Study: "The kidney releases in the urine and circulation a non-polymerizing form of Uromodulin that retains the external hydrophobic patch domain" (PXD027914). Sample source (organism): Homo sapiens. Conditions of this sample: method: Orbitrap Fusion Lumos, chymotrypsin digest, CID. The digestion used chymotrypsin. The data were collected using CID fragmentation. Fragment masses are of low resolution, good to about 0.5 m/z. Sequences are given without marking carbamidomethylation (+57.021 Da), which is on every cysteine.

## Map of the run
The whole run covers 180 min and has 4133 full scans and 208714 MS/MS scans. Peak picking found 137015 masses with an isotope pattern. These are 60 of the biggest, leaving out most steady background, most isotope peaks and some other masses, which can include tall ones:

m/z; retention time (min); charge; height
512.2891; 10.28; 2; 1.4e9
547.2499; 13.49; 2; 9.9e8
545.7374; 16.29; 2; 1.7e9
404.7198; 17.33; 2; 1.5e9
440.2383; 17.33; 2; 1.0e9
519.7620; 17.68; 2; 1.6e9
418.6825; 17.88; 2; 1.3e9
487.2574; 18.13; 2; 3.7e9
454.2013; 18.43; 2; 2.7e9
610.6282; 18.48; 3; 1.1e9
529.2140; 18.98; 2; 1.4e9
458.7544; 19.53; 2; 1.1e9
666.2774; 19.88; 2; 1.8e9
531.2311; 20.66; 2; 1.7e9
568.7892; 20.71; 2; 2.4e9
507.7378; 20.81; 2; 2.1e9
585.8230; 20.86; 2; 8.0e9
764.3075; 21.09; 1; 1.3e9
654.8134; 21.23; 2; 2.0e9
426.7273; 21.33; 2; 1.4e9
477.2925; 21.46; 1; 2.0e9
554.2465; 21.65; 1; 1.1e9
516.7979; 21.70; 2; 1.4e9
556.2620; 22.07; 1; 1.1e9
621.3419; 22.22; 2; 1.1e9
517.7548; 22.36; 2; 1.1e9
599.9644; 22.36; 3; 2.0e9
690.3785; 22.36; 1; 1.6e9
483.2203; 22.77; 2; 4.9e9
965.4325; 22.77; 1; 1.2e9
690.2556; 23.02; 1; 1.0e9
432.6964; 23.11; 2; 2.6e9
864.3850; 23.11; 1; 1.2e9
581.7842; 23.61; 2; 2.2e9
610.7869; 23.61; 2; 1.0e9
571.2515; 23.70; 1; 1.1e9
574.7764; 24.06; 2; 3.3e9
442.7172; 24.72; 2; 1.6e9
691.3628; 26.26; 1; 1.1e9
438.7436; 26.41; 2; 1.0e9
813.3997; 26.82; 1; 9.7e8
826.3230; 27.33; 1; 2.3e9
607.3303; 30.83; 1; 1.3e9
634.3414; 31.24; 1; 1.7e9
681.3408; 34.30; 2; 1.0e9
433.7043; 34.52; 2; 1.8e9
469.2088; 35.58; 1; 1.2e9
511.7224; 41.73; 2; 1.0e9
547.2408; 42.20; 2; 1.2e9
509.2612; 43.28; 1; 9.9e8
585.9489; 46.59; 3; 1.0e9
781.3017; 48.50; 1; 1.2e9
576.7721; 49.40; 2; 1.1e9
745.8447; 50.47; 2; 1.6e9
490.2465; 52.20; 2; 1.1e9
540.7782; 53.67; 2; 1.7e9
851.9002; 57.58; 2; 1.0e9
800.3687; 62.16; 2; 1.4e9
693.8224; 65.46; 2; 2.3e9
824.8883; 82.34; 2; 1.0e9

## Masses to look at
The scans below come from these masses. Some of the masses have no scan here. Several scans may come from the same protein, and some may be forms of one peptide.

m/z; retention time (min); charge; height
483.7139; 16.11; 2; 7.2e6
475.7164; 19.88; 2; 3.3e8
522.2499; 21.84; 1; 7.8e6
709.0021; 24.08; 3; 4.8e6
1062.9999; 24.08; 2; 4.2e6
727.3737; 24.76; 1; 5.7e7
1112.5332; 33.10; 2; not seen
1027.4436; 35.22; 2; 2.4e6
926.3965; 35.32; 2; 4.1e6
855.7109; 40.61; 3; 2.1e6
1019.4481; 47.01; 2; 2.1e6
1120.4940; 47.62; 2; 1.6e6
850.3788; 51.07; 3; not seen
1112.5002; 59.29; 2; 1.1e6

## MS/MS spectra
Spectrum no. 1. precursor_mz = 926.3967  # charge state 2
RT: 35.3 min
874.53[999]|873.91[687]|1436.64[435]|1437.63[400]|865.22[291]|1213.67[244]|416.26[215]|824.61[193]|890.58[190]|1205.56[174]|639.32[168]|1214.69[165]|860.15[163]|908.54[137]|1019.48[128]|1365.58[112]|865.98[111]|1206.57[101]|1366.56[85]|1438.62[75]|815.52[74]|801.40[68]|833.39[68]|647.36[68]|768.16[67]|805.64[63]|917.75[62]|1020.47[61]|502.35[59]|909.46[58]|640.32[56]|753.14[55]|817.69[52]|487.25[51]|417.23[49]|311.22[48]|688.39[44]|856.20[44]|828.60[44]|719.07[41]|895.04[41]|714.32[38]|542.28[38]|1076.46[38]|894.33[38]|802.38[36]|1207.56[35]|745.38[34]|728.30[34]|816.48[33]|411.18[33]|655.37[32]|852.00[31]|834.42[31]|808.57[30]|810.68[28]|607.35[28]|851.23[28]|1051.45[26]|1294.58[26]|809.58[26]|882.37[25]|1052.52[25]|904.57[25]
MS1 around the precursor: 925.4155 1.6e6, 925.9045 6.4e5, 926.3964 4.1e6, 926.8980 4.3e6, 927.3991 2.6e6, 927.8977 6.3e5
Identified fragments:
416.26 y4
487.25 y5 +A
647.36 y6 +C
833.39 y8 +GE
1051.45 y10 +MS
1294.58 y12 +SR
801.40 b7
1019.48 b9 +MS
1076.46 b10 +G
1205.56 b11 +E
1365.58 b12 +C
1436.64 b13 +A
824.61 b15^2+ +PN
873.91 b16^2+ +V
411.18 b4-H2O
417.23 y4 isotope
802.38 b7 isotope
834.42 y8 isotope
1020.47 b9 isotope
1206.57 b11 isotope
1366.56 b12 isotope
1437.63 b13 isotope
Candidate peptides: {"LEGEESRMSGECAPNVS": "99%"}
Protein: Keratin, type II cytoskeletal 1 (KRT1, P04264) (or a close relative), a common contaminant

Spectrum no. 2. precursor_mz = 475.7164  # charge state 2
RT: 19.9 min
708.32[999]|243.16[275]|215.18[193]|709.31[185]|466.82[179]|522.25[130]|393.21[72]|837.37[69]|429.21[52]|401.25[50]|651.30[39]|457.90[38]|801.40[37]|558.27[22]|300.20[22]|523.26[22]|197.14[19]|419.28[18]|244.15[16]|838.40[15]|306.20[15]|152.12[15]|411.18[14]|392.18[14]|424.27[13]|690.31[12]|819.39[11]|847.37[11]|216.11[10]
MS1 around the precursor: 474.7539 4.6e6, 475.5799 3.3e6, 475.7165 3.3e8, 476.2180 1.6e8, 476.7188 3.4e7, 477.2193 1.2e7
Identified fragments:
306.20 y2 +RM
393.21 y3 +S
522.25 y4 +E
651.30 y5 +E
708.32 y6 +G
837.37 y7 +E
243.16 b2 +LE
300.20 b3 +G
429.21 b4 +E
558.27 b5 +E
801.40 b7 +SR
690.31 y6-H2O
819.39 y7-H2O
411.18 b4-H2O
215.18 a2
466.82 precursor-H2O^2+
523.26 y4 isotope
709.31 y6 isotope
838.40 y7 isotope
Candidate peptides: {"LEGEESRM": "99%"}
Protein: Keratin, type II cytoskeletal 1 (KRT1, P04264) (or a close relative), a common contaminant

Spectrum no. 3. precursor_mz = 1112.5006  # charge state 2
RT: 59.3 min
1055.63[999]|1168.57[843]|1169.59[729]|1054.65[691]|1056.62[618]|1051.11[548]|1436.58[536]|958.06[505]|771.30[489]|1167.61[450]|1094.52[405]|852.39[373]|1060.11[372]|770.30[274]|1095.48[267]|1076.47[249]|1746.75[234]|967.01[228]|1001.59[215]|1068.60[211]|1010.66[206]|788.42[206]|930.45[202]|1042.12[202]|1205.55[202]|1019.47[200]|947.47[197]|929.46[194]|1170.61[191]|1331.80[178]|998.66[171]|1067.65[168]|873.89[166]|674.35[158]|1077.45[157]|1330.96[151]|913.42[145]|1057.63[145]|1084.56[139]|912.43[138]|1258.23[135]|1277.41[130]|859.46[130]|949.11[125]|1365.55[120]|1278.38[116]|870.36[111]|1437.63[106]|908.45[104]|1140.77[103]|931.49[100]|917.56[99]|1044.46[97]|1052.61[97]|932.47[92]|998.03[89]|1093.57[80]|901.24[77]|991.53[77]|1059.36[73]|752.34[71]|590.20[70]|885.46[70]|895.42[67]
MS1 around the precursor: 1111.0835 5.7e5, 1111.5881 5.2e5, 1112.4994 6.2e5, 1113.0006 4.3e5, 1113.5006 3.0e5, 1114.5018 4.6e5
Relative to scan 1, the neutral mass is about 372.21 Da heavier. The peaks in common include scan 1's b10, b12, b13 and b16^2+. Shifted by that mass, divided by the ion's charge: scan 1's b15^2+ to 1010.66 (b19^2+ here), y4 to 788.42 (y8 here), y5 to 859.46 (y9 here).
Identified fragments:
788.42 y8
859.46 y9 +A
932.47 b8
1076.47 b10 +SG
1365.55 b12 +EC
1436.58 b13 +A
1746.75 b16 +PNV
873.89 b16^2+
917.56 b17^2+ +S
967.01 b18^2+ +V
1010.66 b19^2+ +S
1060.11 b20^2+ +V
674.35 y7-NH3
1059.36 b10-NH3
1019.47 b9 or y10
1205.55 y12 or b11
1077.45 b10 isotope
1437.63 b13 isotope
Candidate peptides: {"LEGEESRMSGECAPNVSVSVS": "99%"}
Protein: Keratin, type II cytoskeletal 1 (KRT1, P04264) (or a close relative), a common contaminant

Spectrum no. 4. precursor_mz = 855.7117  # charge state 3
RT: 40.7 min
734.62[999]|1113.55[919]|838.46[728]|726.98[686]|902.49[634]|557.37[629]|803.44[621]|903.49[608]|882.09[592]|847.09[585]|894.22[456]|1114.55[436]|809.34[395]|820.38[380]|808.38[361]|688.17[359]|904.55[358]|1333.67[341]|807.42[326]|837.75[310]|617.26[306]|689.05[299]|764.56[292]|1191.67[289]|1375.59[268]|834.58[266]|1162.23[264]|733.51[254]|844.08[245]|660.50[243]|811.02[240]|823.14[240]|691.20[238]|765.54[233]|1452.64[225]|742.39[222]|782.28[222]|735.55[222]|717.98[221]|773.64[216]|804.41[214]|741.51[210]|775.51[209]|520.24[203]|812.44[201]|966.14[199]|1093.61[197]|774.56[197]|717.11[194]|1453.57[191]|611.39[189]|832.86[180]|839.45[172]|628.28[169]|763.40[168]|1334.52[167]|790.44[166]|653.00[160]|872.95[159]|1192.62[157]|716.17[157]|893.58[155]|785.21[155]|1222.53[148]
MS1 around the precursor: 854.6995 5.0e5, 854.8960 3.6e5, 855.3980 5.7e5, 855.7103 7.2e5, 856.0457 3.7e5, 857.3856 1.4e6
Identified fragments:
617.26 y6
716.17 y7 +V
803.44 y8 +S
902.49 y9 +V
1113.55 y11 +PN
557.37 y11^2+
809.34 y16^2+
611.39 b11^2+
691.20 b12^2+ +C
1452.64 b13 +A
726.98 b13^2+
775.51 b14^2+ +P
882.09 b16^2+ +NV
717.98 b13-H2O^2+
872.95 b16-H2O^2+
966.14 b18-H2O^2+
1162.23 y22^2+ or b22^2+
804.41 y8 isotope
1114.55 y11 isotope
1453.57 b13 isotope
Candidate peptides: {"LEGEESRM[+15.9949]SGECAPNVSVSVSTSH": "90%"}
Protein: Keratin, type II cytoskeletal 1 (KRT1, P04264) (or a close relative), a common contaminant

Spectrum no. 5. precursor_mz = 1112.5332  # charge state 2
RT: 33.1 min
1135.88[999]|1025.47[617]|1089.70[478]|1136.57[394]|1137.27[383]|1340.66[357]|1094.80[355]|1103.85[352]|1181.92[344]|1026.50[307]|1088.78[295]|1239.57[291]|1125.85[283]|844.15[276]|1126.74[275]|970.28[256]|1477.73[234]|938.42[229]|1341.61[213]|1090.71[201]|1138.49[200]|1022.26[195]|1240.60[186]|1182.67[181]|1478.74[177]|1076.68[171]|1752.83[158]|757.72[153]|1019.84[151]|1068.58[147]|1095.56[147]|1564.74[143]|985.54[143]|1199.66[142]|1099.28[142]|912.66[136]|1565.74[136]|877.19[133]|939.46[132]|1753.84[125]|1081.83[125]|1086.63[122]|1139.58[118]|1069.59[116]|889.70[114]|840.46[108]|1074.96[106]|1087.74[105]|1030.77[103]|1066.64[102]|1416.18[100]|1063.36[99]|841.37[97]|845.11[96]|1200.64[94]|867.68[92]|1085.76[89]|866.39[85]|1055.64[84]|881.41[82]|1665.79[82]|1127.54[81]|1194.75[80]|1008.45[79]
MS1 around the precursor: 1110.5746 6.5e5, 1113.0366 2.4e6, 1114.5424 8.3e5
Identified fragments:
881.41 y11
938.42 y12 +G
1025.47 y13 +S
1239.57 y15 +TI
1340.66 y16 +T
1477.73 y17 +H
1564.74 y18 +S
1665.79 y19 +T
1752.83 y20 +S
985.54 b10
1086.63 b11 +T
1199.66 b12 +I
1008.45 y13-NH3
866.39 b9-H2O
1068.58 b11-H2O
1103.85 precursor-H2O^2+
939.46 y12 isotope
1026.50 y13 isotope
1069.59 b11-H2O isotope
1087.74 b11 isotope
1200.64 b12 isotope
1240.60 y15 isotope
1341.61 y16 isotope
1478.74 y17 isotope
1565.74 y18 isotope
1753.84 y20 isotope
Candidate peptides: {"VSVSVSTSHTTISGGGSRGGGGGGY": "99%"}
Protein: Keratin, type II cytoskeletal 1 (KRT1, P04264) (or a close relative), a common contaminant

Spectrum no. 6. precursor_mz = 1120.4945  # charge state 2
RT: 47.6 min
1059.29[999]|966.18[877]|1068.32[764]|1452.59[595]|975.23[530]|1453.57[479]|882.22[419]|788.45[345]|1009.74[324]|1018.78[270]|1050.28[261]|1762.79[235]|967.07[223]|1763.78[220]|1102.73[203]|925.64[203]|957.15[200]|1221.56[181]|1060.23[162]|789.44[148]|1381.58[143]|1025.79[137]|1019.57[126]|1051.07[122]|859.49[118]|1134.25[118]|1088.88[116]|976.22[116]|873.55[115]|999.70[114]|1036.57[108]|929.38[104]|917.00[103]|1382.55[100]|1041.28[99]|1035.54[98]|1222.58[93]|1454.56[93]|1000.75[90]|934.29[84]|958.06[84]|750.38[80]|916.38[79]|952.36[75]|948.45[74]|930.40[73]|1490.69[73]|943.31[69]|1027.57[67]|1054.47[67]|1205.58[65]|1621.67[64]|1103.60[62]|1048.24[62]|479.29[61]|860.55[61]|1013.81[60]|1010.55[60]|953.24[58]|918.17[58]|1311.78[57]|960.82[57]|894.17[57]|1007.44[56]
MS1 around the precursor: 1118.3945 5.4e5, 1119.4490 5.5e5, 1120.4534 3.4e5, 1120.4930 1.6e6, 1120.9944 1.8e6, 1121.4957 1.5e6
Against scan 3, this peptide measures about 15.99 Da heavier. The peaks in common include that scan's y8 and y9. Shifted by that mass, divided by the ion's charge: scan 3's b8 to 948.45, b12 to 1381.58, b13 to 1452.59, b16 to 1762.79, b16^2+ to 882.22.
Identified fragments:
788.45 y8
859.49 y9 +A
1019.57 y10 +C
1205.58 y12 +GE
999.70 y19^2+
948.45 b8
1035.54 b9 +S
1221.56 b11 +GE
1381.58 b12 +C
1452.59 b13 +A
1762.79 b16 +PNV
882.22 b16^2+
925.64 b17^2+ +S
975.23 b18^2+ +V
1068.32 b20^2+ +SV
1007.44 a9
789.44 y8 isotope
860.55 y9 isotope
1222.58 b11 isotope
1382.55 b12 isotope
1453.57 b13 isotope
1763.78 b16 isotope
Candidate peptides: {"LEGEESRM[+15.9949]SGECAPNVSVSVS": "99%"}
Protein: Keratin, type II cytoskeletal 1 (KRT1, P04264) (or a close relative), a common contaminant

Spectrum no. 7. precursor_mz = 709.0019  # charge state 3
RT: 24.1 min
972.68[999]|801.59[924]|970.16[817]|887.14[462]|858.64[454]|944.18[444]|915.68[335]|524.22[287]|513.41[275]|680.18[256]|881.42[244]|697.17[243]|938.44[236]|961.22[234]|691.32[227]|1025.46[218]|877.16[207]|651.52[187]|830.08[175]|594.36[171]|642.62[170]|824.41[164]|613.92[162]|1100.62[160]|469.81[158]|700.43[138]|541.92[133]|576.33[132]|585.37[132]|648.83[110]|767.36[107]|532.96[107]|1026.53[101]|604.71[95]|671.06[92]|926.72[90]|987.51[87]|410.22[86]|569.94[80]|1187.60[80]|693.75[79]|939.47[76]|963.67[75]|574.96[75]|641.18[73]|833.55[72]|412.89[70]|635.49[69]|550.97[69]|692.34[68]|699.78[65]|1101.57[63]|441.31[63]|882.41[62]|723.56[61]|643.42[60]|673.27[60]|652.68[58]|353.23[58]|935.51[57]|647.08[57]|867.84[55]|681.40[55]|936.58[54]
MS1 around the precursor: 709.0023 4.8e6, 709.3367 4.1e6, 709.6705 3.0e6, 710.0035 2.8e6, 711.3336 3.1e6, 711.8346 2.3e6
Relative to scan 5, the neutral mass is about 99.07 Da lighter. Shared peaks include that scan's y11, y12 and y13. Moved by the same mass: that scan's b11 to 987.51 (b10 here), b12 to 1100.62 (b11 here).
Identified fragments:
353.23 y4
410.22 y5 +G
524.22 y7 +GG
767.36 y9 +SR
824.41 y10 +G
412.89 y10^2+
881.42 y11 +G
441.31 y11^2+
938.44 y12 +G
469.81 y12^2+
1025.46 y13 +S
513.41 y13^2+
569.94 y14^2+ +I
833.55 y19^2+
877.16 y20^2+ +S
926.72 y21^2+ +V
970.16 y22^2+ +S
987.51 b10
1100.62 b11 +I
550.97 b11^2+
1187.60 b12 +S
594.36 b12^2+
651.52 b14^2+ +GG
723.56 b16^2+ +GS
801.59 b17^2+ +R
830.08 b18^2+ +G
858.64 b19^2+ +G
887.14 b20^2+ +G
915.68 b21^2+ +G
944.18 b22^2+ +G
972.68 b23^2+ +G
648.83 b23^3+
613.92 b13-H2O^2+
963.67 b23-H2O^2+
585.37 b12-H2O^2+ or y20^3+
671.06 y16^2+ or b15-H2O^2+
882.41 y11 isotope
939.47 y12 isotope
1026.53 y13 isotope
1101.57 b11 isotope
Candidate peptides: {"SVSVSTSHTTISGGGSRGGGGGGY": "99%"}
Protein: Keratin, type II cytoskeletal 1 (KRT1, P04264) (or a close relative), a common contaminant

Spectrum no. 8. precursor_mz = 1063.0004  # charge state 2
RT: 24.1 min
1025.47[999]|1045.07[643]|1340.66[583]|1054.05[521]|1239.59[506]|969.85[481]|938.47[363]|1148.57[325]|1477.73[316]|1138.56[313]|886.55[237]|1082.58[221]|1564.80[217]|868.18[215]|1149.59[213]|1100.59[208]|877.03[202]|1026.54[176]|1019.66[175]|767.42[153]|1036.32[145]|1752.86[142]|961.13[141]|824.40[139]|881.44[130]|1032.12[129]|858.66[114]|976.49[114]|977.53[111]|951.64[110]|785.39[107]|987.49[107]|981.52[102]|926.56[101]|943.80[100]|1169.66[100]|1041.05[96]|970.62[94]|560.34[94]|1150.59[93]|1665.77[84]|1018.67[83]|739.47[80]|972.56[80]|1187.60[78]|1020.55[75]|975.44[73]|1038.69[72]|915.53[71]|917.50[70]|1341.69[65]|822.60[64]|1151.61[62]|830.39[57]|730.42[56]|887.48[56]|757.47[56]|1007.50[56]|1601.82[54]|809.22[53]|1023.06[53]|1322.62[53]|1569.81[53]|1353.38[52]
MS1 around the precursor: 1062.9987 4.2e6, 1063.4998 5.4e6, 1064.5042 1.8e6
The same neutral mass as scan 7, in a different charge state and at about the same time. Recurring here: scan 7's b23^2+, y10, y11, y12, y13, y20^2+, y21^2+ and y22^2+.
Identified fragments:
824.40 y10
881.44 y11 +G
938.47 y12 +G
1025.47 y13 +S
1138.56 y14 +I
1239.59 y15 +T
1340.66 y16 +T
1477.73 y17 +H
739.47 y17^2+
1564.80 y18 +S
1665.77 y19 +T
1752.86 y20 +S
877.03 y20^2+
926.56 y21^2+ +V
969.85 y22^2+ +S
1019.66 y23^2+ +V
785.39 b8
886.55 b9 +T
987.49 b10 +T
1100.59 b11 +I
1187.60 b12 +S
1601.82 b17
915.53 b21^2+
972.56 b23^2+ +GG
1007.50 y13-H2O
1322.62 y16-H2O
730.42 y17-H2O^2+
868.18 y20-H2O^2+
917.50 y21-H2O^2+
961.13 y22-H2O^2+
1082.58 b11-H2O
1169.66 b12-H2O
757.47 a8
767.42 y9 or b8-H2O
1054.05 precursor-H2O^2+
887.48 b9 isotope
1026.54 y13 isotope
Candidate peptides: {"SVSVSTSHTTISGGGSRGGGGGGY": "99%"}
Protein: Keratin, type II cytoskeletal 1 (KRT1, P04264) (or a close relative), a common contaminant

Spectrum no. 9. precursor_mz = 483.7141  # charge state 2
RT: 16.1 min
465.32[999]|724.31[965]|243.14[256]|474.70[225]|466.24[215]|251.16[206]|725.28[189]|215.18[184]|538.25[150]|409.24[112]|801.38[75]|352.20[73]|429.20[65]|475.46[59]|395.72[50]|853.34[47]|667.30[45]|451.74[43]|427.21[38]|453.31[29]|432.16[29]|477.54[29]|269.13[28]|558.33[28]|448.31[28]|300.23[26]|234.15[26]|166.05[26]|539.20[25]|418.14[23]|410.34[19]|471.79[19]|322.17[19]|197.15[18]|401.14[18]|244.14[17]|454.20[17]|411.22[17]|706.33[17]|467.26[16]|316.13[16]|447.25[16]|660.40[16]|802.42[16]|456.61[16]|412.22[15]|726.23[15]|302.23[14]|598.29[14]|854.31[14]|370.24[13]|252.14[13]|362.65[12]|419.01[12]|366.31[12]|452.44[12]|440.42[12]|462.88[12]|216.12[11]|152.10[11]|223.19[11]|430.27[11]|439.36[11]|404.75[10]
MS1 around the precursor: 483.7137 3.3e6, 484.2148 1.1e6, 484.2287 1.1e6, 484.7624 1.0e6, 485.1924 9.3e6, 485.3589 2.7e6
Against scan 2, the neutral mass is about 16.00 Da heavier. The peaks in common include scan 2's b2, b3, b4, b5 and b7. Shifted by that mass: that scan's y3 to 409.24, y4 to 538.25, y5 to 667.30, y6 to 724.31, y7 to 853.34.
Identified fragments:
166.05 y1 +M[+15.9949]
409.24 y3 +SR
538.25 y4 +E
667.30 y5 +E
724.31 y6 +G
853.34 y7 +E
427.21 y7^2+
243.14 b2 +LE
300.23 b3 +G
429.20 b4 +E
558.33 b5 +E
801.38 b7 +SR
418.14 y7-H2O^2+
215.18 a2
474.70 precursor-H2O^2+
410.34 y3 isotope
430.27 b4 isotope
539.20 y4 isotope
725.28 y6 isotope
802.42 b7 isotope
854.31 y7 isotope
Candidate peptides: {"LEGEESRM[+15.9949]": "99%"}
Protein: Keratin, type II cytoskeletal 1 (KRT1, P04264) (or a close relative), a common contaminant

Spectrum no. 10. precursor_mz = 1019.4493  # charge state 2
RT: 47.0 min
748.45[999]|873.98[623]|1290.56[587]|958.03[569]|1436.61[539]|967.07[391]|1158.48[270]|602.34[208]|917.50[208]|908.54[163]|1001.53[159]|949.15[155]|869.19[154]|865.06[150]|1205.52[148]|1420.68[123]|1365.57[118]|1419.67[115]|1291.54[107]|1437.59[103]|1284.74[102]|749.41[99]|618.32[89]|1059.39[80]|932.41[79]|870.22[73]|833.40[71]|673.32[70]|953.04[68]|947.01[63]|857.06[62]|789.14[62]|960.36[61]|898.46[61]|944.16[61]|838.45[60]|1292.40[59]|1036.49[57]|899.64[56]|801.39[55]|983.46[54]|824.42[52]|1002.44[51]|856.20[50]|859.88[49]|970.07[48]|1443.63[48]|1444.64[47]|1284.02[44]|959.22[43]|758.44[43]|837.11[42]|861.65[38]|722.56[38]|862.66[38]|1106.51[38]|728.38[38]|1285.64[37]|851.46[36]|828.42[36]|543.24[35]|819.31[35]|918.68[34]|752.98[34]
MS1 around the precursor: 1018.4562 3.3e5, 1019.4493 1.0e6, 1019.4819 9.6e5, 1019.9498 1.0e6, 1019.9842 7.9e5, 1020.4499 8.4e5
Relative to scan 3, this peptide measures about 186.10 Da lighter. The peaks in common include that scan's b8, b12, b13, b16^2+, b17^2+ and b18^2+. Moved by the same mass: scan 3's y8 to 602.34 (y6 here), y9 to 673.32 (y7 here).
Identified fragments:
602.34 y6
673.32 y7 +A
833.40 y8 +C
1106.51 y11 +SGE
898.46 y17^2+
801.39 b7
932.41 b8 +M
1205.52 b11 +SGE
1365.57 b12 +C
1436.61 b13 +A
873.98 b16^2+ +PNV
917.50 b17^2+ +S
967.07 b18^2+ +V
1059.39 b10-NH3
1419.67 b13-NH3
865.06 b16-H2O^2+
1001.53 b9-H2O or y10-H2O
1420.68 b13-NH3 isotope
1437.59 b13 isotope
Candidate peptides: {"LEGEESRMSGECAPNVSVS": "99%"}
Protein: Keratin, type II cytoskeletal 1 (KRT1, P04264) (or a close relative), a common contaminant

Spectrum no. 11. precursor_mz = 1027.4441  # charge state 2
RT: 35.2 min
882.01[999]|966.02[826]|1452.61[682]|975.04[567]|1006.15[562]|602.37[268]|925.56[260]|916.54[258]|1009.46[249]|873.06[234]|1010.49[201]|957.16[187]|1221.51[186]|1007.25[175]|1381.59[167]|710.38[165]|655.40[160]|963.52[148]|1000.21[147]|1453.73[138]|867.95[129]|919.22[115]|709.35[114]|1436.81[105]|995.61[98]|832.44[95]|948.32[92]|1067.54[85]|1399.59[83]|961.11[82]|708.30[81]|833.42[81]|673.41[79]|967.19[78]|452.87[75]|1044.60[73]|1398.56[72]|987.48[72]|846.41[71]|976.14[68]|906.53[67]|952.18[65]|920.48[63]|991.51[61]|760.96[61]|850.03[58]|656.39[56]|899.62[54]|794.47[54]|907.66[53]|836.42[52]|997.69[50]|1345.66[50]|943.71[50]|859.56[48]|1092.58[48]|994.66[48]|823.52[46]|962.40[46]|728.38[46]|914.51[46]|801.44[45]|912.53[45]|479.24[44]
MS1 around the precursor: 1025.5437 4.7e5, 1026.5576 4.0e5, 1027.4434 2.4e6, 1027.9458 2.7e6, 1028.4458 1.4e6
Relative to scan 10, the neutral mass is about 15.99 Da heavier. Shared peaks include that scan's b7, y6 and y7. Moved by the same mass, divided by the ion's charge: that scan's b8 to 948.32, b11 to 1221.51, b12 to 1381.59, b13 to 1452.61, b16^2+ to 882.01.
Identified fragments:
602.37 y6
673.41 y7 +A
962.40 y9 +EC
906.53 y17^2+
801.44 b7
948.32 b8 +M[+15.9949]
1092.58 b10 +SG
1221.51 b11 +E
1381.59 b12 +C
1452.61 b13 +A
832.44 b15^2+ +PN
882.01 b16^2+ +V
925.56 b17^2+ +S
975.04 b18^2+ +V
655.40 y7-H2O
966.02 b18-H2O^2+
920.48 a8
1453.73 b13 isotope
Candidate peptides: {"LEGEESRM[+15.9949]SGECAPNVSVS": "99%"}
Protein: Keratin, type II cytoskeletal 1 (KRT1, P04264) (or a close relative), a common contaminant

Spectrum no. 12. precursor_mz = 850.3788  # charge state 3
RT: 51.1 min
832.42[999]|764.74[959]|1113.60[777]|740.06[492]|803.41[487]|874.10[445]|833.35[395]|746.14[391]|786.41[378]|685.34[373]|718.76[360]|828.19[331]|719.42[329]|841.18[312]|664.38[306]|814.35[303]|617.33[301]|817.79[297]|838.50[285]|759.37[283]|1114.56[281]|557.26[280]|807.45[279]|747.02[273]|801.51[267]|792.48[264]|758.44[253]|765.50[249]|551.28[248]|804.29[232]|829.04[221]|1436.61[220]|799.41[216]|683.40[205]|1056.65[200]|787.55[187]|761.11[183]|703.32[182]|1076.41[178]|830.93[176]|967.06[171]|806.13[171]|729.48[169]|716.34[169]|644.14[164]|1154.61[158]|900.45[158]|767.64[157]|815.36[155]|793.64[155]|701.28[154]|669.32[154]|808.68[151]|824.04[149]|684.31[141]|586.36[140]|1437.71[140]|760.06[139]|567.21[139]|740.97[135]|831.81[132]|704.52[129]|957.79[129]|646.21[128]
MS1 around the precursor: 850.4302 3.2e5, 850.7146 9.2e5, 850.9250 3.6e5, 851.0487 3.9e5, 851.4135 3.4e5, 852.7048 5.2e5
Against scan 4, this peptide measures about 16.00 Da lighter. The peaks in common include that scan's y6, y7, y8 and y11. Moved by the same mass, divided by the ion's charge: scan 4's b12^2+ to 683.40, b13 to 1436.61, b13^2+ to 718.76, b14^2+ to 767.64, b16^2+ to 874.10.
Identified fragments:
617.33 y6
716.34 y7 +V
803.41 y8 +S
1113.60 y11 +PNV
801.51 b7
1076.41 b10 +MSG
683.40 b12^2+ +EC
1436.61 b13 +A
718.76 b13^2+
767.64 b14^2+ +P
874.10 b16^2+ +NV
967.06 b18^2+ +SV
758.44 b14-H2O^2+
804.29 y8 isotope
1114.56 y11 isotope
1437.71 b13 isotope
Candidate peptides: {"LEGEESRMSGECAPNVSVSVSTSH": "90%"}
Protein: Keratin, type II cytoskeletal 1 (KRT1, P04264) (or a close relative), a common contaminant

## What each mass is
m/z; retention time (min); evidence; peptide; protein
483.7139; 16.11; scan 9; LEGEESRM[+15.9949]; KRT1 (or a close relative), a contaminant
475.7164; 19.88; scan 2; LEGEESRM; KRT1 (or a close relative), a contaminant
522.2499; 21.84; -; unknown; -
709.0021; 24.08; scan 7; SVSVSTSHTTISGGGSRGGGGGGY; KRT1 (or a close relative), a contaminant
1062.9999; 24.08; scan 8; SVSVSTSHTTISGGGSRGGGGGGY; KRT1 (or a close relative), a contaminant
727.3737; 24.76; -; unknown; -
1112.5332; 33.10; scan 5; VSVSVSTSHTTISGGGSRGGGGGGY; KRT1 (or a close relative), a contaminant
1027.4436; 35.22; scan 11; LEGEESRM[+15.9949]SGECAPNVSVS; KRT1 (or a close relative), a contaminant
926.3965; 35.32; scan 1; LEGEESRMSGECAPNVS; KRT1 (or a close relative), a contaminant
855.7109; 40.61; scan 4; LEGEESRM[+15.9949]SGECAPNVSVSVSTSH; KRT1 (or a close relative), a contaminant
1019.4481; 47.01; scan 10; LEGEESRMSGECAPNVSVS; KRT1 (or a close relative), a contaminant
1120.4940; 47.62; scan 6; LEGEESRM[+15.9949]SGECAPNVSVSVS; KRT1 (or a close relative), a contaminant
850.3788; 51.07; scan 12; LEGEESRMSGECAPNVSVSVSTSH; KRT1 (or a close relative), a contaminant
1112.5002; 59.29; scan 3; LEGEESRMSGECAPNVSVSVS; KRT1 (or a close relative), a contaminant

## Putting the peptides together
- Scans 1, 2, 3, 4, 5, 6, 7, 8, 9, 10, 11 and 12: 7 peptides of Keratin, type II cytoskeletal 1 (KRT1, P04264), a common contaminant. These scans cover residues 486-525 of its 644 residues. 1 of the peptides could also come from a close relative.